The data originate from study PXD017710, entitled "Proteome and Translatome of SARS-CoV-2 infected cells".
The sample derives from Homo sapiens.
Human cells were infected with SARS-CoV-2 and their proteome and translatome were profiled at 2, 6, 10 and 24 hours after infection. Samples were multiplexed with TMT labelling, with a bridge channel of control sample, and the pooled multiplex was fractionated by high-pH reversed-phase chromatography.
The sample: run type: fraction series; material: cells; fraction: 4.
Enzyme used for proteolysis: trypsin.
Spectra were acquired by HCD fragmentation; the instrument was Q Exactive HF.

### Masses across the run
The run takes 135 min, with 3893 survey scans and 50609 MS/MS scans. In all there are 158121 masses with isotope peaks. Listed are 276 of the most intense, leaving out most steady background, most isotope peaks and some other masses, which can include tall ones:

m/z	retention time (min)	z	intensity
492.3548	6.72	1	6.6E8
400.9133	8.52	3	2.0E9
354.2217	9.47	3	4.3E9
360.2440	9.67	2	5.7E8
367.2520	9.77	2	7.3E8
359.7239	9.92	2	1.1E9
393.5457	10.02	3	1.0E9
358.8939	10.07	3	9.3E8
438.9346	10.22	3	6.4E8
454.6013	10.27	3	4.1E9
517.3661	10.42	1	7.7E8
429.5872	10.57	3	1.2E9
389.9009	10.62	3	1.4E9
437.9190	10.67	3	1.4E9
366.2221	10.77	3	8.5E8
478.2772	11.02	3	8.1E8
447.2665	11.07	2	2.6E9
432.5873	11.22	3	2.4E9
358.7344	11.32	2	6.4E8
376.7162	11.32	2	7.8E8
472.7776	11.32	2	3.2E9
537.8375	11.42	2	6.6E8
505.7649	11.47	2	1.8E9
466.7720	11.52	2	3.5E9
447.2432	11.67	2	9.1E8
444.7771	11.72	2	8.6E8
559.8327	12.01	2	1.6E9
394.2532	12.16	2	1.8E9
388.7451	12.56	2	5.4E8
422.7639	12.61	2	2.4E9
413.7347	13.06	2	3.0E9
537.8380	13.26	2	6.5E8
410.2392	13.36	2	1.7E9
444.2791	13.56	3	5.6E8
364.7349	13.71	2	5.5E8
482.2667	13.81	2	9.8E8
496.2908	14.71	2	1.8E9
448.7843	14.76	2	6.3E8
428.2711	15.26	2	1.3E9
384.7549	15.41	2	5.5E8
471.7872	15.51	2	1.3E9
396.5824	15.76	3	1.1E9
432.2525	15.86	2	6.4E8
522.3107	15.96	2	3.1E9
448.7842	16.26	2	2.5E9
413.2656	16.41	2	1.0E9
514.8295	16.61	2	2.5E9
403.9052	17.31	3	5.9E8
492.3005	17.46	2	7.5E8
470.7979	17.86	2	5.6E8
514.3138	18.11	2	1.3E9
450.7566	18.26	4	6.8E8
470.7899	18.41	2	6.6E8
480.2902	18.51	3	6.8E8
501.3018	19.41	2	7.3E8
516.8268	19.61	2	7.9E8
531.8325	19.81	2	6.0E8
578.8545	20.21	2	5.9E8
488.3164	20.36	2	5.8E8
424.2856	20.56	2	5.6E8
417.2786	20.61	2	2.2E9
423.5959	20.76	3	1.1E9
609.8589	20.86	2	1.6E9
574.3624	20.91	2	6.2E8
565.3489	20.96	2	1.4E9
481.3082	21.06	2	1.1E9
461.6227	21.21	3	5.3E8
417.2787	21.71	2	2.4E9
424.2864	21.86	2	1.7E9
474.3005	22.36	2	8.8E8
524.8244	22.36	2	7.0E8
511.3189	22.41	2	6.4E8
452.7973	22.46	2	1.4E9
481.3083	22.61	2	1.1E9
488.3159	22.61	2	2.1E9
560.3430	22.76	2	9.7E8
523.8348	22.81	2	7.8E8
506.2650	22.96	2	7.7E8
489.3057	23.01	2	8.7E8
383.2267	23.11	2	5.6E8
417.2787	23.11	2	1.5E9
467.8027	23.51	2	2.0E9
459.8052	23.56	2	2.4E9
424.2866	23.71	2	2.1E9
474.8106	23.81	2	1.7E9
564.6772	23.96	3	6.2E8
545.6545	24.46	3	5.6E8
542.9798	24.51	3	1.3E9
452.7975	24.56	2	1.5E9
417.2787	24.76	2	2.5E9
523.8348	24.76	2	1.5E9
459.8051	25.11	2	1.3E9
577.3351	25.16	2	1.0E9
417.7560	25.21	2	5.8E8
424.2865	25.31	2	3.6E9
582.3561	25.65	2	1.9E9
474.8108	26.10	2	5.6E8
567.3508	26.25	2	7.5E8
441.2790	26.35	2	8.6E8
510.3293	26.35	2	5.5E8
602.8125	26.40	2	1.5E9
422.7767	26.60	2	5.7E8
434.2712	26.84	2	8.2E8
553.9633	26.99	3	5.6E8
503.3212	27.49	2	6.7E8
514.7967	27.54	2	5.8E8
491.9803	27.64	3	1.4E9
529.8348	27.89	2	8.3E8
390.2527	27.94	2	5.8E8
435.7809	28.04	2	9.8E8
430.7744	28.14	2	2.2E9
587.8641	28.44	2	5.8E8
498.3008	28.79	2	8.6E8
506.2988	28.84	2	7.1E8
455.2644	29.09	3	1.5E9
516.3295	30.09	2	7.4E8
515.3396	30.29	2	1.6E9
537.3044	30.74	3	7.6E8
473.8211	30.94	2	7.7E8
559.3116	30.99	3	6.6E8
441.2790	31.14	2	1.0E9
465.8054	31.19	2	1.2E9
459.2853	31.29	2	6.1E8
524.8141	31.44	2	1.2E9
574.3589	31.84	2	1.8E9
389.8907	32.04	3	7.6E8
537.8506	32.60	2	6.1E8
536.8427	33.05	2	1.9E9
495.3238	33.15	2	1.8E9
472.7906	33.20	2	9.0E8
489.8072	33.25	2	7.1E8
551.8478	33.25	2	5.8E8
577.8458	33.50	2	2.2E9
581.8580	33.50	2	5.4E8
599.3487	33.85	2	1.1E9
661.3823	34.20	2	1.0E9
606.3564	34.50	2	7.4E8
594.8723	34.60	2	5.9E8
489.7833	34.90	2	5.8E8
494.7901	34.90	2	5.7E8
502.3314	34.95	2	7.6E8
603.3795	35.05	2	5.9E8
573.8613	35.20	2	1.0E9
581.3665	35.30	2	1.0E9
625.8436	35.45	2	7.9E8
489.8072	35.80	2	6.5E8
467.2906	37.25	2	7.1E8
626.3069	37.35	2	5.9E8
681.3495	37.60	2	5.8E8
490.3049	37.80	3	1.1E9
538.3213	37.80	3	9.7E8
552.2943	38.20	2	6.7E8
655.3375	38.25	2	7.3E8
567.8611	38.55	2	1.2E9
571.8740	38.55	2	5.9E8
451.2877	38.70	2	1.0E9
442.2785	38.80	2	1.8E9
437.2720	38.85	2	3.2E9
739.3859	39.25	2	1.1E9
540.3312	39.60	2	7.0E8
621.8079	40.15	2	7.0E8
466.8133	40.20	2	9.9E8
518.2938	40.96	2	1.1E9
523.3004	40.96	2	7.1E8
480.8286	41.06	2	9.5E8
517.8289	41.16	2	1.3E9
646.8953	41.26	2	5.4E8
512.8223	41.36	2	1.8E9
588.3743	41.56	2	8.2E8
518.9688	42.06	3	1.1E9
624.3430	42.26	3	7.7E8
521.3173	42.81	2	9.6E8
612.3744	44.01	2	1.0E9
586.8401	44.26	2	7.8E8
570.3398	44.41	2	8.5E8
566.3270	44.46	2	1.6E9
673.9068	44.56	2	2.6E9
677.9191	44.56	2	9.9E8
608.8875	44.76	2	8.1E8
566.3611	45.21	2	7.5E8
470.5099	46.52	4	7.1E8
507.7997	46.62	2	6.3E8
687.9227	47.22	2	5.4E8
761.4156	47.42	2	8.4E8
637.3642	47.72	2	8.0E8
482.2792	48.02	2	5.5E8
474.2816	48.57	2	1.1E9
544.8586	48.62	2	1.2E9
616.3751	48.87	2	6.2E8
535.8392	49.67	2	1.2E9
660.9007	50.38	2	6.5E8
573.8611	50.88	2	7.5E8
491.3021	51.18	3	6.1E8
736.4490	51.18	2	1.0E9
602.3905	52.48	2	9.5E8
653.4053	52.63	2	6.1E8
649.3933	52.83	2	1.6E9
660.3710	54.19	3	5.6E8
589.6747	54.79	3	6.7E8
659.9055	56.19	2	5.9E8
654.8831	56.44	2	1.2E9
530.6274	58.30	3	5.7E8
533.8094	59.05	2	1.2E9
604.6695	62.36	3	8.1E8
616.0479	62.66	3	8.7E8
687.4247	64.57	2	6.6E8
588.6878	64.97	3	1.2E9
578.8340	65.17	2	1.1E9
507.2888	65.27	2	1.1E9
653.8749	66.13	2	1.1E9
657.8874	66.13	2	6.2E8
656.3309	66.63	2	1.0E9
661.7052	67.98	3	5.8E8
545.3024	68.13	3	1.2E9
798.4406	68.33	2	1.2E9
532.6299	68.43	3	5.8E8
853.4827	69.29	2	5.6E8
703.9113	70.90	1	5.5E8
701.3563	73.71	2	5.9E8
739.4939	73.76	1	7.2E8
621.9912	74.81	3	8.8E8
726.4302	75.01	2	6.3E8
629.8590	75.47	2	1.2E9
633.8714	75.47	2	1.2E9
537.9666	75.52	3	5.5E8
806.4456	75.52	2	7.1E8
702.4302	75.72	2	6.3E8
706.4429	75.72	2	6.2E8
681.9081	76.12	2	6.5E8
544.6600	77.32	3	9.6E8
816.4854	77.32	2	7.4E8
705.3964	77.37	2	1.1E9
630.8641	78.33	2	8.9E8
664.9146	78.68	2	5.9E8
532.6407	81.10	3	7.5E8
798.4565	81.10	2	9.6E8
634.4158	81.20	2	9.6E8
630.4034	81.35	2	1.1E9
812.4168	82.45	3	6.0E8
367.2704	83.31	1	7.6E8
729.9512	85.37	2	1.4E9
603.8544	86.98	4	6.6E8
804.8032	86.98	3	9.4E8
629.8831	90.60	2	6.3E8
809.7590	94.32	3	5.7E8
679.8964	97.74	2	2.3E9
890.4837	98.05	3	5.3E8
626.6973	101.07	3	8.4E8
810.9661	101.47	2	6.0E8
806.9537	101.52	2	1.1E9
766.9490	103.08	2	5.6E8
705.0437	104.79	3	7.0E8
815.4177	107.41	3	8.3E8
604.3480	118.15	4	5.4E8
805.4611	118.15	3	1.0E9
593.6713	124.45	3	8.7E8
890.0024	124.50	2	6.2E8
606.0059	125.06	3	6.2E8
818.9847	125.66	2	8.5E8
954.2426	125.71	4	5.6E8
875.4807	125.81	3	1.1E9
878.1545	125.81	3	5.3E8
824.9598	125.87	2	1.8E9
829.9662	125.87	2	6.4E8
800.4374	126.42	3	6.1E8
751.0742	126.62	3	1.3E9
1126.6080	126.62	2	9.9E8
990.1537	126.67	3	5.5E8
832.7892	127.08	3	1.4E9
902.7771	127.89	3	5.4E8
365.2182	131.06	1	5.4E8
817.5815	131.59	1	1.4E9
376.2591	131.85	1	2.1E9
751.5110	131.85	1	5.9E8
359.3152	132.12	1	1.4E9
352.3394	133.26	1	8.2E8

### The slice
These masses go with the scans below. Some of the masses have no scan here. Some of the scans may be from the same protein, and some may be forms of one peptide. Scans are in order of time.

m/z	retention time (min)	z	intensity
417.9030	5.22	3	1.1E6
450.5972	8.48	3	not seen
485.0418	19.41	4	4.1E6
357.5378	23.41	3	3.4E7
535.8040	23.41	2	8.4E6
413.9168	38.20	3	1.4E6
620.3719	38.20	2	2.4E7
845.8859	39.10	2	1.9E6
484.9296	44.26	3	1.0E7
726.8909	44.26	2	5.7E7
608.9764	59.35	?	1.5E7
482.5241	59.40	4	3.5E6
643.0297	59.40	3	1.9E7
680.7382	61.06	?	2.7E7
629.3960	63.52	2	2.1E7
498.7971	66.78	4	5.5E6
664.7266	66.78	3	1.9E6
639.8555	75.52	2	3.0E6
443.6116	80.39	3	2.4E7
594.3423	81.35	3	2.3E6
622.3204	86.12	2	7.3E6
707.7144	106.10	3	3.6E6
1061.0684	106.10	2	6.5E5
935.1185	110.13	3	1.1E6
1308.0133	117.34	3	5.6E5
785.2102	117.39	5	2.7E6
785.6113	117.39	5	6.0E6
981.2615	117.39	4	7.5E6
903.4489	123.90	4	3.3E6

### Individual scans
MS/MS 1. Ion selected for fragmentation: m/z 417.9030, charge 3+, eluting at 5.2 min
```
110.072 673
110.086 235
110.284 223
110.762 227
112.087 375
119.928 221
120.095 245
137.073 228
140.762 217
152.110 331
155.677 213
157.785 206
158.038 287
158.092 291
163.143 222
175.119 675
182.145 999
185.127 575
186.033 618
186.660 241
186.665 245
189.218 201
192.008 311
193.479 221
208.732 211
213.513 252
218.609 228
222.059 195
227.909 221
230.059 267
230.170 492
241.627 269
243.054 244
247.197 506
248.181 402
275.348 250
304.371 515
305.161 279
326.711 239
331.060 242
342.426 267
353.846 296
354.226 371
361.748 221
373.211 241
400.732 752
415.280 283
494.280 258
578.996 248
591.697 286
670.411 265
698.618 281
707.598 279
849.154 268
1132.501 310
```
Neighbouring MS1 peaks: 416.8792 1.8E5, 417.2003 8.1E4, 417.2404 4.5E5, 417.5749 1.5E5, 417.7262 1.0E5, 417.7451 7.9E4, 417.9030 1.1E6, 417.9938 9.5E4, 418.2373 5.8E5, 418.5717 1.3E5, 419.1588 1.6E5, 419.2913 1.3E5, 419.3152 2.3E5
Labelled peaks: none made
Proposed peptide: none found

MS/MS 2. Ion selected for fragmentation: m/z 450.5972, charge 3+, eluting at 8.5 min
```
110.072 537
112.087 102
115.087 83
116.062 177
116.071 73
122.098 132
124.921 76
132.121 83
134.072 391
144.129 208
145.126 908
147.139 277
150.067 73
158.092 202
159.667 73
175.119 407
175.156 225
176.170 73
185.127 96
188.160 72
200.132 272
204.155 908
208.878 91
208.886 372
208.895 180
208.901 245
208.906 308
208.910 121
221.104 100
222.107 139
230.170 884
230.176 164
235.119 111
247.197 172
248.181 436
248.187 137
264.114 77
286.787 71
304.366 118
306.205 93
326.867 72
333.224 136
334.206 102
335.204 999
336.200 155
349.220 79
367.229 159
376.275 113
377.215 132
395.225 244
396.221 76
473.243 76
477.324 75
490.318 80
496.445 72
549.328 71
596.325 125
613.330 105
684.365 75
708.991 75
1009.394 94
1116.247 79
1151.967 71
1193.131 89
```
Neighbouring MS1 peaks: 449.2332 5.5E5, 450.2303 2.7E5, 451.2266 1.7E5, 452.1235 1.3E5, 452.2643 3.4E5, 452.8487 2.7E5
Labelled peaks: none made
Proposed peptide: not identified

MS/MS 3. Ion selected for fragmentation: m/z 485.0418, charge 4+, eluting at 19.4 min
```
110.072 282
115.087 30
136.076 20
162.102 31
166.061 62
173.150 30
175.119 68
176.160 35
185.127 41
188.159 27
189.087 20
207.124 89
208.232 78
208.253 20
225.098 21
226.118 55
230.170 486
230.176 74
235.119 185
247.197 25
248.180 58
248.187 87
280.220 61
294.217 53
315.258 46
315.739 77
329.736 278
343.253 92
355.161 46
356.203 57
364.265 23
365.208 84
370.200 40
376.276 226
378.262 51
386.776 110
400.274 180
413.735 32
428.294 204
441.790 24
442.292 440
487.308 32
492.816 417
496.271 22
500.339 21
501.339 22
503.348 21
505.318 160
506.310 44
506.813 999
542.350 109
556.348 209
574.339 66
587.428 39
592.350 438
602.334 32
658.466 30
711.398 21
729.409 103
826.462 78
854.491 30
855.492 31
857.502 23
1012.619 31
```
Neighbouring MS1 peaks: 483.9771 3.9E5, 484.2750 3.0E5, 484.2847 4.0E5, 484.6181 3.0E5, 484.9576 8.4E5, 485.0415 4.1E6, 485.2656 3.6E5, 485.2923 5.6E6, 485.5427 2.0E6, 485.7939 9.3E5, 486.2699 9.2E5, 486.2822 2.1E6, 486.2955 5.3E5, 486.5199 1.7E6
Labelled peaks: b(5)²⁺ 506.81 | cleaved tag 230.17 | b(4)²⁺ 442.29 | y(3) 592.35 | imm. H 110.07 | b(2)²⁺ 329.74 | y(1) 376.28 | b(6)²⁺ 556.35 | int(PH) 235.12 | y(2) 505.32 | y(4) 729.41 | int(PH-CO) 207.12 | y(4)²⁺ 365.21 | y(5) 826.46 | y(3)-H2O 574.34 | y(4)-H2O²⁺ 356.20 | int(PQ) 226.12 | b(1)²⁺ 294.22 | b(3)²⁺ 378.26 | int(PQE) 355.16 | b(1) 587.43 | y(2)-H2O 487.31 | y(5)²⁺ 413.74 | b(5) 1012.62 | b(2) 658.47 | y(4)-H2O 711.40 | int(HS) 225.10
Proposed peptide: [TMT6plex]-K[TMT6plex]APQEVPHSEK[TMT6plex]
Posterior probability: 99%
Source protein: Butyrophilin-like protein 3 (BTNL3, Q6UXE8) (or a close relative)

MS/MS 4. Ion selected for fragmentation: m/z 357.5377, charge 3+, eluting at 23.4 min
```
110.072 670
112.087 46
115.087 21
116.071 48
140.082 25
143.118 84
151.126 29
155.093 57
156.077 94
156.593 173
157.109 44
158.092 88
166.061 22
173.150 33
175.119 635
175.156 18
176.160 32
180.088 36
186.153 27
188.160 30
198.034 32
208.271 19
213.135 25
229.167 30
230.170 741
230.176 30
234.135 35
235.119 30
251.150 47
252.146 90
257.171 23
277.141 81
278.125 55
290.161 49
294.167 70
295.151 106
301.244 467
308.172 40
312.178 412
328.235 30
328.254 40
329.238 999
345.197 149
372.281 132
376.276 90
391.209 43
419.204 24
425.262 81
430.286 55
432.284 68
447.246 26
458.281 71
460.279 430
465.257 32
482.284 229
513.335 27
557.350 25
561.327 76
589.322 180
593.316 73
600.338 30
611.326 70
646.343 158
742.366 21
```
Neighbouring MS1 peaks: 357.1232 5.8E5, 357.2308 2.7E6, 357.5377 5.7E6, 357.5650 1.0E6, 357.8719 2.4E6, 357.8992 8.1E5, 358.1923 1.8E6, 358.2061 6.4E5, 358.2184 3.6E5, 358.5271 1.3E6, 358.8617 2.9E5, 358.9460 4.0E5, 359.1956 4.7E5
Labelled peaks: b(1) 329.24 | cleaved tag 230.17 | imm. H 110.07 | y(1) 175.12 | a(1) 301.24 | b(2) 460.28 | y(2) 312.18 | y(4) 482.28 | b(3) 589.32 | y(2)²⁺ 156.59 | b(4) 646.34 | y(2)-NH3 295.15 | y(1)-NH3 158.09 | y(3) 425.26 | a(3) 561.33 | y(5)-H2O 593.32 | y(5) 611.33 | y(2)-H2O 294.17 | a(2) 432.28 | int(LH) 251.15 | imm. R-NH3 112.09 | y(1)-H2O 157.11 | int(GLH) 308.17 | y(4)-NH3 465.26 | y(3)²⁺ 213.14 | y(6) 742.37
Proposed peptide: [TMT6plex]-VMEGLHR
Posterior probability: 99%
Source protein: UDP-glucose:glycoprotein glucosyltransferase 1 (UGGT1, Q9NYU2)

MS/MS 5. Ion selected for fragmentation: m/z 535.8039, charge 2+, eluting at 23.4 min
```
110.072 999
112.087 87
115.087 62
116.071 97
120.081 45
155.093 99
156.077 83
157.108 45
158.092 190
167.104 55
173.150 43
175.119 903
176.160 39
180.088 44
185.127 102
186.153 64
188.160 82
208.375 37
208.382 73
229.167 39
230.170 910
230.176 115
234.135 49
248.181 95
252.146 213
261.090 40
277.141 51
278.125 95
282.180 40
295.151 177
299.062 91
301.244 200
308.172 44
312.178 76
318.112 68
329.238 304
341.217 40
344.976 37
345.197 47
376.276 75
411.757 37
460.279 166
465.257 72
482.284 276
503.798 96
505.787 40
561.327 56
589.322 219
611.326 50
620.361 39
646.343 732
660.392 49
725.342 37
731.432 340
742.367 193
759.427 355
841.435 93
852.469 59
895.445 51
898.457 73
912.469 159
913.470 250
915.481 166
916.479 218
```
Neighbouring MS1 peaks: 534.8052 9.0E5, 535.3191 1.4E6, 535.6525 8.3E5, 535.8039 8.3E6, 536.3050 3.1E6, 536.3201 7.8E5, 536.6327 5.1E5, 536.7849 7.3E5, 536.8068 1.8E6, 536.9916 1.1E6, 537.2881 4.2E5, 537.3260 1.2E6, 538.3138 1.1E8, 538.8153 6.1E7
Same neutral mass as scan 4, at another charge and at about the same time. Shared peaks include scan 4's b(2), b(3), b(4), y(1), y(2), y(4), y(5) and y(6).
Labelled peaks: imm. H 110.07 | cleaved tag 230.17 | y(1) 175.12 | b(4) 646.34 | b(5) 759.43 | a(5) 731.43 | b(1) 329.24 | y(4) 482.28 | b(3) 589.32 | a(1) 301.24 | y(6) 742.37 | y(1)-NH3 158.09 | y(2)-NH3 295.15 | b(2) 460.28 | imm. R-NH3 112.09 | y(2) 312.18 | y(4)-NH3 465.26 | int(MEG) 318.11 | a(3) 561.33 | y(5) 611.33 | y(1)-H2O 157.11 | int(GLH) 308.17 | int(ME) 261.09 | y(6)-NH3 725.34
Proposed peptide: [TMT6plex]-VMEGLHR
Posterior probability: 99%
Source protein: UDP-glucose:glycoprotein glucosyltransferase 1 (UGGT1, Q9NYU2)

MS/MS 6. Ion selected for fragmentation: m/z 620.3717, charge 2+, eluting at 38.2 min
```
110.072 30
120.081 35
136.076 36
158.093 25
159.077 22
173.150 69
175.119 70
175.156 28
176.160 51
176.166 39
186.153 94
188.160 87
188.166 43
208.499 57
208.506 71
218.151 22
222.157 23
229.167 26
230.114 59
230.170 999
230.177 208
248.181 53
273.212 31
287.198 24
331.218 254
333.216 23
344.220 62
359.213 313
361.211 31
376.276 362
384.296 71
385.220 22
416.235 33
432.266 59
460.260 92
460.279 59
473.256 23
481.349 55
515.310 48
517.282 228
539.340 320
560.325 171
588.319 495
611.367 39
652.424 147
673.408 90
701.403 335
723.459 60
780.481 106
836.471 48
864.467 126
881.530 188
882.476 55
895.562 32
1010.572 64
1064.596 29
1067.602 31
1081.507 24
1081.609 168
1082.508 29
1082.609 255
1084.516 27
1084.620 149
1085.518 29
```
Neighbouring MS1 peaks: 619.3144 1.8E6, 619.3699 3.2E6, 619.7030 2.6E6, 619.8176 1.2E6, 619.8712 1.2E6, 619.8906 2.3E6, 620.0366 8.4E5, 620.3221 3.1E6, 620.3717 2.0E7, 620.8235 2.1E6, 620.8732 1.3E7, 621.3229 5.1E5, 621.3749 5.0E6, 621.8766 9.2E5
Labelled peaks: cleaved tag 230.17 | b(4) 588.32 | y(1) 376.28 | b(5) 701.40 | y(2) 539.34 | b(1) 359.21 | a(1) 331.22 | b(3) 517.28 | y(6) 881.53 | a(4) 560.33 | y(3) 652.42 | b(6) 864.47 | y(5) 780.48 | b(2) 460.26 | a(5) 673.41 | y(4) 723.46 | int(TGA) 230.11 | a(2) 432.27 | a(6) 836.47 | parent-H2O²⁺ 611.37 | imm. Y 136.08 | int(TG) 159.08
Proposed peptide: [TMT6plex]-ETGALYK[TMT6plex]
Posterior probability: 99%
Source protein: UDP-glucose:glycoprotein glucosyltransferase 1 (UGGT1, Q9NYU2)

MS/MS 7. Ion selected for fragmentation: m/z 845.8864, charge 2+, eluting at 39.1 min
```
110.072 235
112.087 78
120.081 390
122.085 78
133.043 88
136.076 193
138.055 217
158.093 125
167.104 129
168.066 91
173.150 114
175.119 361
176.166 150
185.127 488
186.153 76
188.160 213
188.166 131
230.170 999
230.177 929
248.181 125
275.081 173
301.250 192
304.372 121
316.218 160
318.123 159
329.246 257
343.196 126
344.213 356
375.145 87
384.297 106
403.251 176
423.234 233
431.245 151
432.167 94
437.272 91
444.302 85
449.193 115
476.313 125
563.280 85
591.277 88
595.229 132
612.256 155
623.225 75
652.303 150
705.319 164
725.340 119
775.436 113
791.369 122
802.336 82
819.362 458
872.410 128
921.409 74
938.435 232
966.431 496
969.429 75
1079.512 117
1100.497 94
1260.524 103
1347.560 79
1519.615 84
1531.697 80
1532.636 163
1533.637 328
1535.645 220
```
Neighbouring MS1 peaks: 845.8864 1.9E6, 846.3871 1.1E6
Labelled peaks: cleaved tag 230.17 | b(6) 966.43 | b(5) 819.36 | imm. F 120.08 | y(1) 175.12 | b(1) 344.21 | a(6) 938.44 | imm. Y 136.08 | a(2) 403.25 | int(GGC[Carbamidomethyl]) 275.08 | b(4) 705.32 | a(1) 316.22 | y(2)-NH3 318.12 | y(5) 612.26 | b(2) 431.25 | y(5)-NH3 595.23 | y(7) 872.41 | y(1)-NH3 158.09 | a(5) 791.37 | y(6) 725.34 | b(7) 1079.51 | y(4) 449.19 | y(10) 1260.52 | y(9) 1100.50 | y(4)-NH3 432.17 | imm. C(cam) 133.04 | b(3) 591.28 | y(3)-NH3 375.15 | a(3) 563.28 | b(5)-NH3 802.34 | y(11) 1347.56 | imm. R-NH3 112.09 | y(8)-NH3 969.43
Proposed peptide: [TMT6plex]-NSC[Carbamidomethyl]NNFIYGGC[Carbamidomethyl]R
Posterior probability: 99%
Source protein: Kunitz-type protease inhibitor 2 (SPINT2, O43291)

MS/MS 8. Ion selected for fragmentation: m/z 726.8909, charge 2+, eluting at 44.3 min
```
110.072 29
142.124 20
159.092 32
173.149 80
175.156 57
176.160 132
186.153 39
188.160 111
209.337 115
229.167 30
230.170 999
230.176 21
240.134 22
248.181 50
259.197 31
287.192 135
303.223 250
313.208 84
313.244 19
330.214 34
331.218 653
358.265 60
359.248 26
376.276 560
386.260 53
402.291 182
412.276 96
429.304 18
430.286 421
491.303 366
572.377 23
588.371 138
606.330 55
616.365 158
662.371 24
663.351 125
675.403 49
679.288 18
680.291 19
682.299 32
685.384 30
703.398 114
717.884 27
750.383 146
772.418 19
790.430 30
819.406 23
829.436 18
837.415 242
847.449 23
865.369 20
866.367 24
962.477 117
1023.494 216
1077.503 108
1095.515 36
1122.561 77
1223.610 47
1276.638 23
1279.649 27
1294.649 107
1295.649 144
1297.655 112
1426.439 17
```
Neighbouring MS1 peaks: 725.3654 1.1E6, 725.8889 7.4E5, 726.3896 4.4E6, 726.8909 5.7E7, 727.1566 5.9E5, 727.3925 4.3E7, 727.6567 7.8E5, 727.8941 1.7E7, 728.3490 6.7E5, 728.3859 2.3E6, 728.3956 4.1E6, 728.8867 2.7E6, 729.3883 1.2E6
Labelled peaks: cleaved tag 230.17 | b(1) 331.22 | y(1) 376.28 | b(2) 430.29 | y(2) 491.30 | a(1) 303.22 | y(6) 837.42 | y(7) 1023.49 | a(2) 402.29 | b(3) 616.37 | y(5) 750.38 | a(3) 588.37 | y(4) 663.35 | b(7) 962.48 | b(4) 703.40 | b(8) 1077.50 | b(2)-H2O 412.28 | y(8) 1122.56 | y(1)-H2O 358.27 | y(3) 606.33 | a(4) 675.40 | imm. W 159.09 | b(4)-H2O 685.38 | b(5) 790.43 | parent-H2O²⁺ 717.88 | y(1)-NH3 359.25 | y(6)-H2O 819.41 | b(6) 847.45 | b(5)-H2O 772.42 | b(6)-H2O 829.44
Proposed peptide: [TMT6plex]-TVWSSGDDK[TMT6plex]
Posterior probability: 99%
Source protein: Kunitz-type protease inhibitor 2 (SPINT2, O43291)

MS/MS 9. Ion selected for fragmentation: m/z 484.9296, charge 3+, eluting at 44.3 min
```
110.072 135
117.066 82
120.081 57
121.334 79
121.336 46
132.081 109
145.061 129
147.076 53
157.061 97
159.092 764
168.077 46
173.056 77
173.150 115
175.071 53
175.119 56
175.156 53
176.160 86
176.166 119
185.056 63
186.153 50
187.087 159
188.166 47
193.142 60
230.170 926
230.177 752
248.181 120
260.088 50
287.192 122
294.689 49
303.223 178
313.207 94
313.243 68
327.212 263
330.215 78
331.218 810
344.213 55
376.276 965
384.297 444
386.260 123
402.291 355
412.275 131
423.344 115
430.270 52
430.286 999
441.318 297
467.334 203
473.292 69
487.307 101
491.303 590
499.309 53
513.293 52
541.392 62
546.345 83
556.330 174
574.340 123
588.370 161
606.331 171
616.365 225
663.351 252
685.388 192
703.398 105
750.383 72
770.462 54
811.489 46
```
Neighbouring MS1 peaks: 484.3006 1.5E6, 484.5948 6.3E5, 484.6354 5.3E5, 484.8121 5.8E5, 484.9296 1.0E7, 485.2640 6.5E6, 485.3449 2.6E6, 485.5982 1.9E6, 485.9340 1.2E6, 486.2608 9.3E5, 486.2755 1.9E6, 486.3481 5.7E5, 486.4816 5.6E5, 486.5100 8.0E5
The same neutral mass as scan 8, at another charge and at about the same time. Shared peaks include scan 8's b(2), b(3), b(4), y(1), y(2), y(3), y(4) and y(5).
Labelled peaks: b(2) 430.29 | y(1) 376.28 | cleaved tag 230.17 | b(1) 331.22 | imm. W 159.09 | y(2) 491.30 | a(2) 402.29 | y(4) 663.35 | b(3) 616.37 | b(4)-H2O 685.39 | a(1) 303.22 | y(3) 606.33 | a(3) 588.37 | b(2)-H2O 412.28 | int(SG) 145.06 | b(4) 703.40 | int(SS-H2O) 157.06 | int(SG-CO) 117.07 | int(GD) 173.06 | y(5) 750.38 | y(2)-H2O 473.29 | int(SS-CO) 147.08 | int(SS) 175.07 | int(SGD) 260.09
Proposed peptide: [TMT6plex]-TVWSSGDDK[TMT6plex]
Posterior probability: 99%
Source protein: Kunitz-type protease inhibitor 2 (SPINT2, O43291)

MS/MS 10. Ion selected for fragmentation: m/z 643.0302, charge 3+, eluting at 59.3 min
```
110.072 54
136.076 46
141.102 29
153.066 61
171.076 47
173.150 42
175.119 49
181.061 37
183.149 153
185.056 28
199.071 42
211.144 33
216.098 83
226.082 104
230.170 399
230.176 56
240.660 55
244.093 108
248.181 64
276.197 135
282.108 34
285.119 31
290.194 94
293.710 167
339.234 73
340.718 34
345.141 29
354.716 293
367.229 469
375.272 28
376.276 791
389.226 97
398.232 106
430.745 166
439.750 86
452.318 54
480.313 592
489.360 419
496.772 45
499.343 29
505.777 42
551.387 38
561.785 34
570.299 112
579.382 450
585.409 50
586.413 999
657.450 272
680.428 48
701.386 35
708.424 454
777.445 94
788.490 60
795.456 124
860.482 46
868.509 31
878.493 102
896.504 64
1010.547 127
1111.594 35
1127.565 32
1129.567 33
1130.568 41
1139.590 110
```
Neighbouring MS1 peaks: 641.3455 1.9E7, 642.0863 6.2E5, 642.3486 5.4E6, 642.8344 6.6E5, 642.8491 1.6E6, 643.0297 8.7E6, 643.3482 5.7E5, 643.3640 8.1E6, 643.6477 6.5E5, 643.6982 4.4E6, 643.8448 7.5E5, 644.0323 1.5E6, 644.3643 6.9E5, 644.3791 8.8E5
Labelled peaks: y(3) 586.41 | y(1) 376.28 | b(2) 480.31 | b(1) 367.23 | b(4) 708.42 | b(3) 579.38 | y(2) 489.36 | cleaved tag 230.17 | b(4)²⁺ 354.72 | y(4) 657.45 | y(3)²⁺ 293.71 | int(PL-CO) 183.15 | b(7) 1010.55 | b(5) 795.46 | b(8)²⁺ 570.30 | b(8) 1139.59 | int(NE) 244.09 | b(5)²⁺ 398.23 | int(NE-H2O) 226.08 | b(6)-H2O 878.49 | b(5)-H2O²⁺ 389.23 | b(3)²⁺ 290.19 | b(5)-H2O 777.45 | b(6)-H2O²⁺ 439.75 | int(TN) 216.10 | a(1) 339.23 | b(6) 896.50 | y(5) 788.49 | b(2)²⁺ 240.66 | imm. H 110.07 | a(2) 452.32 | a(4) 680.43 | b(7)-H2O²⁺ 496.77 | b(7)²⁺ 505.78 | a(3) 551.39 | a(8) 1111.59 | b(8)-NH3²⁺ 561.79 | int(PL) 211.14 | a(6) 868.51 | int(TNE) 345.14
Proposed peptide: [TMT6plex]-HLVESTNEMAPLK[TMT6plex]
Posterior probability: 99%
Source protein: UDP-glucose:glycoprotein glucosyltransferase 1 (UGGT1, Q9NYU2)

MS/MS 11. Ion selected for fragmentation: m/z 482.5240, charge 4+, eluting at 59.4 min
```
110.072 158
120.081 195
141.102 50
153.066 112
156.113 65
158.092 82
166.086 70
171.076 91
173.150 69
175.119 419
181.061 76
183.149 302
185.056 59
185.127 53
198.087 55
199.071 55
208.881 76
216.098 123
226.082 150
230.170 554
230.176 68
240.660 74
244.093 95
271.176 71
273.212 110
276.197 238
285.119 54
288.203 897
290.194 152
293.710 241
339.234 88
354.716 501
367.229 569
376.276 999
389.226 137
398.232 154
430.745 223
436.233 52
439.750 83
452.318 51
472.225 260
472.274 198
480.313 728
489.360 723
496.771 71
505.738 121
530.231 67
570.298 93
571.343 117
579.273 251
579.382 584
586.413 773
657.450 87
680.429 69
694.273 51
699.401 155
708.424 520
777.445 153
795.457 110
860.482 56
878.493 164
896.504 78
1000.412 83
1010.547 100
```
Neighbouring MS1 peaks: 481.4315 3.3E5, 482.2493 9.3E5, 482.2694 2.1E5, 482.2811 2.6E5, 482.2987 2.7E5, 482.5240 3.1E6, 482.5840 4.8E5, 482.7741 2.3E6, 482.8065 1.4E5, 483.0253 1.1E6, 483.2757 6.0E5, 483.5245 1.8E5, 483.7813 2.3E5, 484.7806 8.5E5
The same neutral mass as scan 10, in a different charge state and at about the same time. Shared peaks include that scan's b(6), b(7), b(8)²⁺, y(1), y(2), y(3), y(3)²⁺ and y(4).
Labelled peaks: y(1) 376.28 | y(3) 586.41 | b(2) 480.31 | y(2) 489.36 | b(3) 579.38 | b(1) 367.23 | cleaved tag 230.17 | b(4) 708.42 | b(4)²⁺ 354.72 | y(3)²⁺ 293.71 | b(6)-H2O 878.49 | imm. H 110.07 | b(5)²⁺ 398.23 | b(5)-H2O 777.45 | b(3)²⁺ 290.19 | int(NE-H2O) 226.08 | b(5)-H2O²⁺ 389.23 | int(TN) 216.10 | b(5) 795.46 | b(7) 1010.55 | int(NE) 244.09 | b(8)²⁺ 570.30 | a(1) 339.23 | y(4) 657.45 | b(6)-H2O²⁺ 439.75 | b(6) 896.50 | b(2)²⁺ 240.66 | b(7)-H2O²⁺ 496.77 | a(4) 680.43 | int(TN-H2O) 198.09 | a(2) 452.32
Proposed peptide: [TMT6plex]-HLVESTNEMAPLK[TMT6plex]
Posterior probability: 99%
Source protein: UDP-glucose:glycoprotein glucosyltransferase 1 (UGGT1, Q9NYU2)

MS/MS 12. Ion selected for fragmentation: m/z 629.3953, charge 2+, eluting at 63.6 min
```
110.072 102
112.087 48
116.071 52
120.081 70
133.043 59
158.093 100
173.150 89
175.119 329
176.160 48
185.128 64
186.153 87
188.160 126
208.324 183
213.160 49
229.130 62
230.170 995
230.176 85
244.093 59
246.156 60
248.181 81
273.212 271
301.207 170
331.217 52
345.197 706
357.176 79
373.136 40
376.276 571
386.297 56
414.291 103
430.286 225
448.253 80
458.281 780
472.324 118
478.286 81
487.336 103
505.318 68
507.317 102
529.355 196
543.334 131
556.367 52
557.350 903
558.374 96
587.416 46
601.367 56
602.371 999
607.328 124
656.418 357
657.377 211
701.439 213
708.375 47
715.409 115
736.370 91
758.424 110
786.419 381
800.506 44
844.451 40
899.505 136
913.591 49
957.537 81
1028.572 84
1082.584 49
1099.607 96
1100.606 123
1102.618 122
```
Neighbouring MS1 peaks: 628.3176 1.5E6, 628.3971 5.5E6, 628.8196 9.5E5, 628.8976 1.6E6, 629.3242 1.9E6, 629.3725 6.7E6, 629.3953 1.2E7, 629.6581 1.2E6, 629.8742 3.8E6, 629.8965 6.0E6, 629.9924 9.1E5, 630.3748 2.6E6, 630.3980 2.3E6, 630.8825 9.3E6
Labelled peaks: y(3) 602.37 | cleaved tag 230.17 | b(3) 557.35 | b(2) 458.28 | b(1) 345.20 | y(1) 376.28 | b(4) 656.42 | a(2) 430.29 | y(4) 701.44 | a(3) 529.36 | y(2) 505.32 | int(LV) 213.16 | y(6) 913.59 | y(5) 800.51
Proposed peptide: [TMT6plex]-DLVVPEK[TMT6plex]
Posterior probability: 99%
Source protein: Mitotic spindle assembly checkpoint protein MAD2A (MAD2L1, Q13257)

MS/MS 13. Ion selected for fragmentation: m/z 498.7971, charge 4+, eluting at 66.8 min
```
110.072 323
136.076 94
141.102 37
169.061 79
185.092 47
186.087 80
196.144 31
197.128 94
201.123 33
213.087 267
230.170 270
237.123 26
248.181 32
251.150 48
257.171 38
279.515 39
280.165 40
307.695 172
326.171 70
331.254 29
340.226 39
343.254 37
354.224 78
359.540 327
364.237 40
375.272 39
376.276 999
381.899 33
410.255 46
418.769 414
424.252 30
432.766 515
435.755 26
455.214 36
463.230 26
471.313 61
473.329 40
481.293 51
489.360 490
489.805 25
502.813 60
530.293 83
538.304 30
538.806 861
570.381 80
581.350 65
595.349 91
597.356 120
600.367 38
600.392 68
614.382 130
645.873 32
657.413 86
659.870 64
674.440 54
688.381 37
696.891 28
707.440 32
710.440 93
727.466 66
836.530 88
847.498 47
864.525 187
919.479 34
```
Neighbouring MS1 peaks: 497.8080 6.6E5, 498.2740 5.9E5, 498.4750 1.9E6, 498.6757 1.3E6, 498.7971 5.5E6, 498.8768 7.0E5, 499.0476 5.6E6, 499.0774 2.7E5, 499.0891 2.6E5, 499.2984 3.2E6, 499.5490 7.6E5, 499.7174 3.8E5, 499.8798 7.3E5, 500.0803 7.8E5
Labelled peaks: y(1) 376.28 | b(7)²⁺ 538.81 | b(5)²⁺ 432.77 | y(2) 489.36 | b(7)³⁺ 359.54 | imm. H 110.07 | cleaved tag 230.17 | int(PD) 213.09 | b(5) 864.53 | b(3)²⁺ 307.70 | b(3) 614.38 | b(3)-NH3 597.36 | b(4)-NH3 710.44 | b(8)²⁺ 595.35 | a(5) 836.53 | y(4)-NH3 657.41 | b(7)-NH3²⁺ 530.29 | int(GQ) 186.09 | int(PDL) 326.17 | y(3)-NH3 600.39 | b(4) 727.47 | b(9)²⁺ 659.87 | y(4) 674.44 | b(6)²⁺ 481.29 | int(LH) 251.15 | int(PD-CO) 185.09 | b(5)-NH3 847.50 | b(4)²⁺ 364.24 | b(1) 343.25 | b(10)²⁺ 688.38 | int(PDLE) 455.21 | b(5)-NH3²⁺ 424.25 | int(DLHP) 463.23
Proposed peptide: [TMT6plex]-LRDLHPDLEGQLK[TMT6plex]
Posterior probability: 99%
Source protein: UDP-glucose:glycoprotein glucosyltransferase 1 (UGGT1, Q9NYU2)

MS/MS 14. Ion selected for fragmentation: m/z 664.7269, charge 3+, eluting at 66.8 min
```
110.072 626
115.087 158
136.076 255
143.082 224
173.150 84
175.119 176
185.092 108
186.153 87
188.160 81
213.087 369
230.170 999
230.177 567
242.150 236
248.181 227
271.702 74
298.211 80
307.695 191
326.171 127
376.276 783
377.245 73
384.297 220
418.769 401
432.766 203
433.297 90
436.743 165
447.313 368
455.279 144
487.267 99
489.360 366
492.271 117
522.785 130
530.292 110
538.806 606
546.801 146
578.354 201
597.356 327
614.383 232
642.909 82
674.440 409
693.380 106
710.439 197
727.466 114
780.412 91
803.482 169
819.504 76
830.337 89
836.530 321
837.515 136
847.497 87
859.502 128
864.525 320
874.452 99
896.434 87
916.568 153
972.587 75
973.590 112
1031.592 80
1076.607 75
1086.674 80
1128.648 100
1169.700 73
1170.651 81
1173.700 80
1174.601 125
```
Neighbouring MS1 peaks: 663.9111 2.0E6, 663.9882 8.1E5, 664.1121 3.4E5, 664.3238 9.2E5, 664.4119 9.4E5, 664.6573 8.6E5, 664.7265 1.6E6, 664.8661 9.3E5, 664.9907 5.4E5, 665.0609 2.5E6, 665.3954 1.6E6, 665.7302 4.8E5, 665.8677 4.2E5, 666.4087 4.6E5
The same neutral mass as scan 13, in a different charge state and at about the same time. The peaks in common include scan 13's b(3)²⁺, b(4), b(5), b(5)²⁺, b(7)²⁺, y(1), y(2) and y(4).
Labelled peaks: cleaved tag 230.17 | y(1) 376.28 | imm. H 110.07 | b(7)²⁺ 538.81 | y(4) 674.44 | y(2) 489.36 | b(3)-NH3 597.36 | a(5) 836.53 | b(5) 864.53 | b(3) 614.38 | b(5)²⁺ 432.77 | b(4)-NH3 710.44 | b(3)²⁺ 307.70 | y(5) 803.48 | y(6) 916.57 | int(PDL) 326.17 | b(4) 727.47 | b(7)-NH3²⁺ 530.29 | y(8) 1128.65 | b(5)-NH3 847.50 | y(7) 1031.59 | b(7) 1076.61
Proposed peptide: [TMT6plex]-LRDLHPDLEGQLK[TMT6plex]
Posterior probability: 99%
Source protein: UDP-glucose:glycoprotein glucosyltransferase 1 (UGGT1, Q9NYU2)

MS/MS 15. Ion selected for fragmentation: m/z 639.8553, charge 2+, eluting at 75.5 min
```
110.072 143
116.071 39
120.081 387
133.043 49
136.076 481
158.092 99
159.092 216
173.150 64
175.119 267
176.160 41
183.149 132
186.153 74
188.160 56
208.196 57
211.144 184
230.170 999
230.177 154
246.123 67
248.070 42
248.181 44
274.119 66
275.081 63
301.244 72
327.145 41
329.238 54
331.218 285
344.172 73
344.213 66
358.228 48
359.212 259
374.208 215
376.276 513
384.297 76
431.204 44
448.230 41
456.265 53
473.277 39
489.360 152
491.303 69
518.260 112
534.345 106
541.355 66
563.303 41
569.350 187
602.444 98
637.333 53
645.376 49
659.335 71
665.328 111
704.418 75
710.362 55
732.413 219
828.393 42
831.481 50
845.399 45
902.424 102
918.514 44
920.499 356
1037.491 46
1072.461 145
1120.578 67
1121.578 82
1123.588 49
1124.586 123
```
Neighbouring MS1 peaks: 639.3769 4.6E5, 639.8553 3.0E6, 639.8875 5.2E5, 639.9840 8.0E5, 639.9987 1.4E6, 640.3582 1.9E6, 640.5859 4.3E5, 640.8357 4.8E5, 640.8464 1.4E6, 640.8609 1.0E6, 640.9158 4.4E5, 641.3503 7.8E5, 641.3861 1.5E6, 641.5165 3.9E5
Labelled peaks: cleaved tag 230.17 | imm. Y 136.08 | y(7) 920.50 | a(1) 331.22 | y(1) 175.12 | b(1) 359.21 | b(4) 732.41 | imm. W 159.09 | int(PLY) 374.21 | b(3) 569.35 | y(1)-NH3 158.09 | a(4) 704.42 | y(2)-NH3 344.17 | a(3) 541.36 | y(5) 710.36 | b(2) 456.27 | b(5) 831.48 | b(6) 918.51 | y(3)-NH3 431.20 | y(3) 448.23 | int(PLYV) 473.28
Proposed peptide: [TMT6plex]-EPLYVSWR
Posterior probability: 99%
Source protein: DENN domain-containing protein 4C (DENND4C, Q5VZ89)
Probably co-isolated: [TMT6plex]-QC[Carbamidomethyl]FYEDIAQGTK[TMT6plex]/3 at m/z 640.00, with y(1) 376.28 | b(2) 518.26 | y(3) 534.35 | b(3) 665.33 | b(4) 828.39 | b(6) 1072.46

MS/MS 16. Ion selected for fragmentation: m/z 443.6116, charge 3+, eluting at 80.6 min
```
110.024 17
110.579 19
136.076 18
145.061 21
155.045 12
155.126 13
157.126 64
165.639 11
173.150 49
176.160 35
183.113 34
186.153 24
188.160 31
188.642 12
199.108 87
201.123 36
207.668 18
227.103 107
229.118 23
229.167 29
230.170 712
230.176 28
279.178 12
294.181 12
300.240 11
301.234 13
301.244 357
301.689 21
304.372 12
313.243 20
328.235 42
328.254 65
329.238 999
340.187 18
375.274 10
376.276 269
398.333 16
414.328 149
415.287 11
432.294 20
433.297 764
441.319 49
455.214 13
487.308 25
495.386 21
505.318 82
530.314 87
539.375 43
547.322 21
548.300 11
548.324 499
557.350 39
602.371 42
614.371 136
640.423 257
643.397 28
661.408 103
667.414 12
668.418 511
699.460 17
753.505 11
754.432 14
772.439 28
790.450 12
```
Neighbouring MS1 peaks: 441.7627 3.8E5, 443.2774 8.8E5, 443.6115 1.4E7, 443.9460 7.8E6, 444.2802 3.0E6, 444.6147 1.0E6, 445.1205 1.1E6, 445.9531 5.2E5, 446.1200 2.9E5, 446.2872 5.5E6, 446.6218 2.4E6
Labelled peaks: b(1) 329.24 | cleaved tag 230.17 | a(1) 301.24 | y(1) 376.28 | b(4) 614.37 | y(2) 505.32 | y(3) 602.37 | b(3) 557.35 | y(2)-H2O 487.31 | y(3)²⁺ 301.69 | int(LPE) 340.19 | y(1)²⁺ 188.64
Proposed peptide: [TMT6plex]-VDLGLPEK[TMT6plex]
Posterior probability: 95%
Source protein: Lysine-rich nucleolar protein 1 (KNOP1, Q1ED39)

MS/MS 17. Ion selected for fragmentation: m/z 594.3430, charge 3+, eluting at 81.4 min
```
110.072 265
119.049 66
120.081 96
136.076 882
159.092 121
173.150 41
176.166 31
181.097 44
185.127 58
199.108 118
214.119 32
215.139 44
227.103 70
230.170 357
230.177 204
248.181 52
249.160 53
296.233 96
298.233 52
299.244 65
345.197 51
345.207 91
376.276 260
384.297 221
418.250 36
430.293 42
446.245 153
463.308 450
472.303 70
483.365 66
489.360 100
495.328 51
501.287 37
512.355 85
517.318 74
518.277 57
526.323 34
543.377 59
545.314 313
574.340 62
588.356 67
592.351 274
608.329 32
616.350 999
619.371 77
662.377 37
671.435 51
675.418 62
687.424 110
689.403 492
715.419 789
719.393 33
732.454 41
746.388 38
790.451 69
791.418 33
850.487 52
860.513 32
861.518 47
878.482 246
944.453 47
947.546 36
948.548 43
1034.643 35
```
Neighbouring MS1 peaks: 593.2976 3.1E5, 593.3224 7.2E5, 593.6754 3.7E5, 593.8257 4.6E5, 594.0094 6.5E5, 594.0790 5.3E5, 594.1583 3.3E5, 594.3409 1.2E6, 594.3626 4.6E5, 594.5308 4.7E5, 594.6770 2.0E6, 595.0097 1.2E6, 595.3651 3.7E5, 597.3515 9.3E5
Labelled peaks: b(4) 616.35 | imm. Y 136.08 | b(5) 715.42 | y(4) 689.40 | y(2) 463.31 | cleaved tag 230.17 | b(3) 545.31 | y(3) 592.35 | y(1) 376.28 | b(6) 878.48 | b(2) 446.25 | int(TP) 199.11 | a(5) 687.42 | y(4)²⁺ 345.21 | a(3) 517.32 | int(PE) 227.10 | y(5) 790.45 | a(4) 588.36 | y(3)-H2O 574.34 | a(6) 850.49 | b(1) 345.20 | int(TP-H2O) 181.10 | int(LT) 215.14 | a(2) 418.25
Proposed peptide: [TMT6plex]-DTVAVYLTPESK[TMT6plex]
Posterior probability: 99%
Source protein: Exocyst complex component 2 (EXOC2, Q96KP1)

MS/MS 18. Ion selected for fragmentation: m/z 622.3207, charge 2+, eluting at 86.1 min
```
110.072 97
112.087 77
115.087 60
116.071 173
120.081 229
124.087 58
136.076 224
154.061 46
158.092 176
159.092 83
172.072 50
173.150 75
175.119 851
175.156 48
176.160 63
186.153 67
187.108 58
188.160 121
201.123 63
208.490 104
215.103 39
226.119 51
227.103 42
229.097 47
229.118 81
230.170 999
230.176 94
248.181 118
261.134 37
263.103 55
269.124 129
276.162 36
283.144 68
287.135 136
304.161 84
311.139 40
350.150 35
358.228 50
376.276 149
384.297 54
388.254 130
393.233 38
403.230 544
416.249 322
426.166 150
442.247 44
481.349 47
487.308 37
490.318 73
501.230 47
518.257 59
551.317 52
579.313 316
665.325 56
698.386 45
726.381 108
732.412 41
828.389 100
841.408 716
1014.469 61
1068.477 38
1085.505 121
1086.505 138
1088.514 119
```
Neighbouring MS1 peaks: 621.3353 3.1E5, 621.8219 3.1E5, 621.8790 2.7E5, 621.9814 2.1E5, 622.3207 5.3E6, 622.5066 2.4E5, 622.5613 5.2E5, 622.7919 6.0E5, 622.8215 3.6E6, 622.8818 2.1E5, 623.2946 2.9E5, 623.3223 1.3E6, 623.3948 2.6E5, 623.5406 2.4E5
Labelled peaks: cleaved tag 230.17 | y(1) 175.12 | b(4) 841.41 | y(3) 403.23 | b(1) 416.25 | b(2) 579.31 | imm. F 120.08 | imm. Y 136.08 | y(1)-NH3 158.09 | int(YFD) 426.17 | y(2)-NH3 287.14 | a(1) 388.25 | b(3) 726.38 | y(6) 828.39 | y(2) 304.16 | imm. W 159.09 | int(VE) 229.12 | imm. R-NH3 112.09 | int(YF-CO) 283.14 | int(VE-CO) 201.12 | y(4) 518.26 | int(DV-CO) 187.11 | y(5) 665.33 | int(FD) 263.10 | a(2) 551.32 | y(4)-NH3 501.23 | a(3) 698.39 | int(YF) 311.14 | int(DV) 215.10
Proposed peptide: [TMT6plex]-WYFDVER
Posterior probability: 99%
Source protein: Kunitz-type protease inhibitor 2 (SPINT2, O43291)

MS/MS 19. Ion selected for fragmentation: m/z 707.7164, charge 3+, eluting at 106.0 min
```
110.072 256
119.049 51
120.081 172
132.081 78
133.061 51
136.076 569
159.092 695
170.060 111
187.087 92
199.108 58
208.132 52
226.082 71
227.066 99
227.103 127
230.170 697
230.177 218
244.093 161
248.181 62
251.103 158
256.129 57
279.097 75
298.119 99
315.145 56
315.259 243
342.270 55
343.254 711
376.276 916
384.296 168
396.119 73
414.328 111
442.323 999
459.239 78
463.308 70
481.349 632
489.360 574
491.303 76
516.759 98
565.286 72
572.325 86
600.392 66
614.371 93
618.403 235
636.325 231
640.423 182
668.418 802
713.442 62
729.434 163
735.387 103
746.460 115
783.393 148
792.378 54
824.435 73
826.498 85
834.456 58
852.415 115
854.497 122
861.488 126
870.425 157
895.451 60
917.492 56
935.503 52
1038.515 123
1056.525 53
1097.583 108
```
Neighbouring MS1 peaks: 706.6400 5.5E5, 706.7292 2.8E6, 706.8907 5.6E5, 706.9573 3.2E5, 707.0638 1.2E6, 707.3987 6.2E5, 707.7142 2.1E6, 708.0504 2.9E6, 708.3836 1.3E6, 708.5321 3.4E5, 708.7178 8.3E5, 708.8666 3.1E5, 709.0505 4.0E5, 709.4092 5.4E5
Labelled peaks: b(2) 442.32 | y(1) 376.28 | b(4) 668.42 | b(1) 343.25 | cleaved tag 230.17 | imm. W 159.09 | y(2) 489.36 | imm. Y 136.08 | a(1) 315.26 | y(3) 618.40 | a(4) 640.42 | y(4)-NH3 729.43 | int(QD) 244.09 | int(DY-CO) 251.10 | int(PE) 227.10 | y(5) 861.49 | b(5) 854.50 | y(4) 746.46 | a(2) 414.33 | b(7) 1097.58 | a(5) 826.50 | int(DY) 279.10 | y(3)-H2O 600.39 | int(PE-CO) 199.11 | int(WQ) 315.15
Proposed peptide: [TMT6plex]-IVPEWQDYDQEIK[TMT6plex]
Posterior probability: 99%
Source protein: UDP-glucose:glycoprotein glucosyltransferase 1 (UGGT1, Q9NYU2)

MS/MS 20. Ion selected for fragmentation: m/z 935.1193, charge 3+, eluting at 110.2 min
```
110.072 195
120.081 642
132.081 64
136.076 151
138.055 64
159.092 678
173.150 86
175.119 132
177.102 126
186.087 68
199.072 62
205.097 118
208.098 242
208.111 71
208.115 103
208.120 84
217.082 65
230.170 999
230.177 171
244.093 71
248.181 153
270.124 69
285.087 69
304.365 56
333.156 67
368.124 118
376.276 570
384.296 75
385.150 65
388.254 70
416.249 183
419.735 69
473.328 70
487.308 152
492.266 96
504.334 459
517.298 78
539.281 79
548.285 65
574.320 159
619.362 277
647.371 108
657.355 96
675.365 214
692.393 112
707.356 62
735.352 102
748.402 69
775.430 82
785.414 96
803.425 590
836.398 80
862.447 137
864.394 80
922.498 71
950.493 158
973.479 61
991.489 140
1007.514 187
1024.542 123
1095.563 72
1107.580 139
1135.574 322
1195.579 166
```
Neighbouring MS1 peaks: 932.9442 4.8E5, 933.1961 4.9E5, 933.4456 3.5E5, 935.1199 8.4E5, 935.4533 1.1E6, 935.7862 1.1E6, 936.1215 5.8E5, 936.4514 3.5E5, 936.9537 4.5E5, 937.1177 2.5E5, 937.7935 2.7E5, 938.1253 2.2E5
Labelled peaks: cleaved tag 230.17 | imm. W 159.09 | imm. F 120.08 | b(5) 803.43 | y(1) 376.28 | y(2) 504.33 | b(8) 1135.57 | y(3) 619.36 | b(4) 675.37 | b(7) 1007.51 | b(1) 416.25 | y(8) 1195.58 | b(3) 574.32 | b(6) 950.49 | y(2)-NH3 487.31 | y(6) 991.49 | a(8) 1107.58 | y(5) 862.45 | int(FG-CO) 177.10 | int(FG) 205.10 | a(4) 647.37 | b(4)-H2O 657.36 | b(5)-H2O 785.41 | a(5) 775.43 | b(2) 517.30 | int(EN) 244.09 | a(6) 922.50 | a(1) 388.25 | y(4) 748.40 | int(GQ) 186.09 | int(QFG) 333.16 | int(DT) 217.08 | int(DT-H2O) 199.07 | y(6)-H2O 973.48
Proposed peptide: [TMT6plex]-WTGTQFGQWDTAGFENEDQK[TMT6plex]
Posterior probability: 99%
Source protein: Lysine-rich nucleolar protein 1 (KNOP1, Q1ED39)

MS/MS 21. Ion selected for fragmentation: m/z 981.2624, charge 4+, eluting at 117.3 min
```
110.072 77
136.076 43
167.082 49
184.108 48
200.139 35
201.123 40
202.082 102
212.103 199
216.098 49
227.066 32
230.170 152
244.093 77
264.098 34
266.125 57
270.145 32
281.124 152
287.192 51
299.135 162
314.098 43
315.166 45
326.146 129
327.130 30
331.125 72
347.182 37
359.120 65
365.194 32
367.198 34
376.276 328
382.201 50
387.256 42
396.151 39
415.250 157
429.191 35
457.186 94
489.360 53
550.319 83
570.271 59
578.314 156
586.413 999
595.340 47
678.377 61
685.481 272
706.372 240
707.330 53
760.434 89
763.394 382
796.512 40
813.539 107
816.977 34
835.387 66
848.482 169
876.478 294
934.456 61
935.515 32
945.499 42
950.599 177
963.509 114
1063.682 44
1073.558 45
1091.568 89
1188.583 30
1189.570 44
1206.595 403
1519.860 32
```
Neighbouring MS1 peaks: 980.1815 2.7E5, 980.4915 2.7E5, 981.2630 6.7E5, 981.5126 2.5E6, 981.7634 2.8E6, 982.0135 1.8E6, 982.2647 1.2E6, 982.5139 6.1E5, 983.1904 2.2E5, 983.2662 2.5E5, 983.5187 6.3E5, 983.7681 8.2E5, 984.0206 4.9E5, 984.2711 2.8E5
Labelled peaks: y(3) 586.41 | b(9) 1206.60 | b(5) 763.39 | y(1) 376.28 | b(6) 876.48 | y(4) 685.48 | b(4) 706.37 | int(PN) 212.10 | y(6) 950.60 | a(6) 848.48 | int(PNS) 299.14 | b(2) 415.25 | b(3) 578.31 | int(PNS-H2O) 281.12 | cleaved tag 230.17 | int(PNN) 326.15 | b(7) 963.51 | y(5) 813.54 | int(NS) 202.08 | int(PNNM) 457.19 | y(11)²⁺ 760.43 | b(8) 1091.57 | a(3) 550.32 | imm. H 110.07 | int(QD) 244.09 | int(SQD) 331.13 | int(DQD) 359.12 | a(4) 678.38 | int(PNNMI) 570.27 | int(HQ) 266.13 | y(2) 489.36 | int(PNNMIH) 707.33 | b(1) 287.19 | int(SQ) 216.10 | int(PN-CO) 184.11 | b(8)-H2O 1073.56 | int(NSL) 315.17 | y(7) 1063.68 | b(9)-NH3 1189.57 | imm. Y 136.08 | b(7)-H2O 945.50 | a(2) 387.26 | y(5)-NH3 796.51 | int(LS) 201.12 | y(12)²⁺ 816.98 | int(HQV) 365.19 | a(7) 935.52 | y(11) 1519.86 | int(DPN) 327.13 | b(9)-H2O 1188.58
Proposed peptide: [TMT6plex]-GQYQGLSQDPNSLSNLDQDLPNNMIHQVPIK[TMT6plex]
Posterior probability: 99%
Source protein: UDP-glucose:glycoprotein glucosyltransferase 1 (UGGT1, Q9NYU2)

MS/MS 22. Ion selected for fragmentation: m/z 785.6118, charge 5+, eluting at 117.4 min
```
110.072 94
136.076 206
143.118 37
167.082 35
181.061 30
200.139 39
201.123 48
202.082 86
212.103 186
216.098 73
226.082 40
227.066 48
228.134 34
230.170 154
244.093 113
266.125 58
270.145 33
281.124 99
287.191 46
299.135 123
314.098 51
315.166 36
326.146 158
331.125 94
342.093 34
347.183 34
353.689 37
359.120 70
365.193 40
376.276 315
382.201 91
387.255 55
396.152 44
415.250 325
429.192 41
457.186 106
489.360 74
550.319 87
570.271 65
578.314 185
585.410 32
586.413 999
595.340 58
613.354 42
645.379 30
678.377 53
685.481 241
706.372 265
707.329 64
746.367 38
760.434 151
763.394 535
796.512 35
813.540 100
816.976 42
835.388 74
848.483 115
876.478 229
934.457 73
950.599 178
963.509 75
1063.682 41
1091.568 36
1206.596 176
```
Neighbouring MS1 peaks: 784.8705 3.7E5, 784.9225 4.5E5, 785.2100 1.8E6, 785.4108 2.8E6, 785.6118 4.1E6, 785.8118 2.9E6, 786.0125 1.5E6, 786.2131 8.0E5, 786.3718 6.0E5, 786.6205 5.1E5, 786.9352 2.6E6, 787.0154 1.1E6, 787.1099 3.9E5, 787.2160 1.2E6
Labelled peaks: y(3) 586.41 | b(5) 763.39 | b(2) 415.25 | y(1) 376.28 | b(4) 706.37 | y(4) 685.48 | b(6) 876.48 | imm. Y 136.08 | int(PN) 212.10 | b(3) 578.31 | y(6) 950.60 | b(9) 1206.60 | int(PNN) 326.15 | cleaved tag 230.17 | y(11)²⁺ 760.43 | int(PNS) 299.14 | a(6) 848.48 | int(QD) 244.09 | int(PNNM) 457.19 | y(5) 813.54 | int(PNS-H2O) 281.12 | imm. H 110.07 | int(SQD) 331.13 | a(3) 550.32 | int(NS) 202.08 | b(7) 963.51 | y(2) 489.36 | int(SQ) 216.10 | int(DQD) 359.12 | int(PNNMI) 570.27 | int(PNNMIH) 707.33 | int(HQ) 266.13 | a(2) 387.26 | a(4) 678.38 | int(LS) 201.12 | b(1) 287.19 | y(12)²⁺ 816.98 | y(7) 1063.68 | int(HQV) 365.19 | int(NL-CO) 200.14 | b(5)-NH3 746.37 | int(NSL) 315.17 | b(8) 1091.57 | y(5)-NH3 796.51 | int(NL) 228.13
Proposed peptide: [TMT6plex]-GQYQGLSQDPNSLSNLDQDLPNNMIHQVPIK[TMT6plex] selected as M+2
Posterior probability: 98%
Source protein: UDP-glucose:glycoprotein glucosyltransferase 1 (UGGT1, Q9NYU2)

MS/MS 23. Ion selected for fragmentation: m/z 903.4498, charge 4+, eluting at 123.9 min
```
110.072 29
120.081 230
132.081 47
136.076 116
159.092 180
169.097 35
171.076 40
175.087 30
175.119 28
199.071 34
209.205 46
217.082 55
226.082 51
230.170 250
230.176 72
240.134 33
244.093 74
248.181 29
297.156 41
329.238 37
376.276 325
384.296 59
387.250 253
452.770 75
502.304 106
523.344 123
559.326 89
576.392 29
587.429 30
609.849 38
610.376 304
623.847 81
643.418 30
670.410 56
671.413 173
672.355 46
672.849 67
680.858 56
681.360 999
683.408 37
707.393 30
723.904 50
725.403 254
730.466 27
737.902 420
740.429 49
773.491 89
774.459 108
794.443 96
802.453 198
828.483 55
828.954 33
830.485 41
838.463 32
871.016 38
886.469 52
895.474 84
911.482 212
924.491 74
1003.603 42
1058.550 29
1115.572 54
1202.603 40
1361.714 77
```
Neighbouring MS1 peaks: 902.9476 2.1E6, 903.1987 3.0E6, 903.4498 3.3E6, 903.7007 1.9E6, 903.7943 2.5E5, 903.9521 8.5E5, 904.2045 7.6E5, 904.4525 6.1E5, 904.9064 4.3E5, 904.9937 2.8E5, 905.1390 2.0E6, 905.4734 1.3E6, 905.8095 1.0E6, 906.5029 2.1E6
Labelled peaks: b(8)²⁺ 681.36 | b(9)²⁺ 737.90 | y(1) 376.28 | y(3) 610.38 | y(4) 725.40 | b(3)²⁺ 387.25 | cleaved tag 230.17 | imm. F 120.08 | y(5) 911.48 | imm. W 159.09 | y(2) 523.34 | b(5)²⁺ 502.30 | b(10)²⁺ 794.44 | b(6)²⁺ 559.33 | b(3) 773.49 | b(12)²⁺ 895.47 | b(7)²⁺ 623.85 | b(8) 1361.71 | b(4)²⁺ 452.77 | int(NE) 244.09 | b(8)-NH3²⁺ 672.85 | int(SE) 217.08 | y(7) 1115.57 | b(12)-H2O²⁺ 886.47 | int(NE-H2O) 226.08 | b(8)-H2O²⁺ 672.36 | b(5) 1003.60 | y(8) 1202.60 | int(SE-H2O) 199.07 | b(11)-H2O²⁺ 828.95 | b(1) 587.43 | y(4)-H2O 707.39 | y(6) 1058.55
Proposed peptide: [TMT6plex]-K[TMT6plex]ADMVNEDLLSDGTSENESGFWDSFK[TMT6plex] selected as M+2
Posterior probability: 98%
Source protein: UDP-glucose:glycoprotein glucosyltransferase 1 (UGGT1, Q9NYU2)

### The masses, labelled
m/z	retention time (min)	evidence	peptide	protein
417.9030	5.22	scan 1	not assigned	-
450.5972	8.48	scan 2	not assigned	-
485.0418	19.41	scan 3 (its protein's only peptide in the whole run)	[TMT6plex]-K[TMT6plex]APQEVPHSEK[TMT6plex]	BTNL3 (or a close relative) (rests on one peptide)
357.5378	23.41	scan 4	[TMT6plex]-VMEGLHR	UGGT1
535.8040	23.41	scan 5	[TMT6plex]-VMEGLHR	UGGT1
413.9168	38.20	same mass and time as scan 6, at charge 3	[TMT6plex]-ETGALYK[TMT6plex]	UGGT1
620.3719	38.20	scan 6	[TMT6plex]-ETGALYK[TMT6plex]	UGGT1
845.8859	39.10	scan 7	[TMT6plex]-NSC[Carbamidomethyl]NNFIYGGC[Carbamidomethyl]R	SPINT2
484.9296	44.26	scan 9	[TMT6plex]-TVWSSGDDK[TMT6plex]	SPINT2
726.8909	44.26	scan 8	[TMT6plex]-TVWSSGDDK[TMT6plex]	SPINT2
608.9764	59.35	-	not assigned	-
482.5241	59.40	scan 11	[TMT6plex]-HLVESTNEMAPLK[TMT6plex]	UGGT1
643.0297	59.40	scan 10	[TMT6plex]-HLVESTNEMAPLK[TMT6plex]	UGGT1
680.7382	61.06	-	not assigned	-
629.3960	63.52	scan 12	[TMT6plex]-DLVVPEK[TMT6plex]	MAD2L1
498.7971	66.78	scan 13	[TMT6plex]-LRDLHPDLEGQLK[TMT6plex]	UGGT1
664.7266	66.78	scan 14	[TMT6plex]-LRDLHPDLEGQLK[TMT6plex]	UGGT1
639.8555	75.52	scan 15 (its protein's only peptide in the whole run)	[TMT6plex]-EPLYVSWR	DENND4C (rests on one peptide)
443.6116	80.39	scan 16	[TMT6plex]-VDLGLPEK[TMT6plex]	KNOP1
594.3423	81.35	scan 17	[TMT6plex]-DTVAVYLTPESK[TMT6plex]	EXOC2
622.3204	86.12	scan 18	[TMT6plex]-WYFDVER	SPINT2
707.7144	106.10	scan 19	[TMT6plex]-IVPEWQDYDQEIK[TMT6plex]	UGGT1
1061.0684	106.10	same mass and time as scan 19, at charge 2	[TMT6plex]-IVPEWQDYDQEIK[TMT6plex]	UGGT1
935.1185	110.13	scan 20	[TMT6plex]-WTGTQFGQWDTAGFENEDQK[TMT6plex]	KNOP1
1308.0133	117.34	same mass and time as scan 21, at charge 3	[TMT6plex]-GQYQGLSQDPNSLSNLDQDLPNNMIHQVPIK[TMT6plex]	UGGT1
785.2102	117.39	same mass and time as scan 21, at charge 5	[TMT6plex]-GQYQGLSQDPNSLSNLDQDLPNNMIHQVPIK[TMT6plex]	UGGT1
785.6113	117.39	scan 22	[TMT6plex]-GQYQGLSQDPNSLSNLDQDLPNNMIHQVPIK[TMT6plex] selected as M+2	UGGT1
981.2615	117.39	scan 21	[TMT6plex]-GQYQGLSQDPNSLSNLDQDLPNNMIHQVPIK[TMT6plex]	UGGT1
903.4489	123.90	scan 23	[TMT6plex]-K[TMT6plex]ADMVNEDLLSDGTSENESGFWDSFK[TMT6plex] selected as M+2	UGGT1

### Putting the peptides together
- Scans 4, 5, 6, 10, 11, 13, 14, 19, 21, 22 and 23: 7 peptides of UDP-glucose:glycoprotein glucosyltransferase 1 (UGGT1, Q9NYU2). These scans cover residues 290-302, 307-319, 420-426, 1212-1237, 1436-1466, 1509-1521 and 1532-1538 of its 1555 residues.
- Scans 7, 8, 9 and 18: 3 peptides of Kunitz-type protease inhibitor 2 (SPINT2, O43291). These scans cover residues 149-167 and 234-242 of its 252 residues.
- Scans 16 and 20: 2 peptides of Lysine-rich nucleolar protein 1 (KNOP1, Q1ED39). These scans cover residues 8-15 and 354-373 of its 458 residues.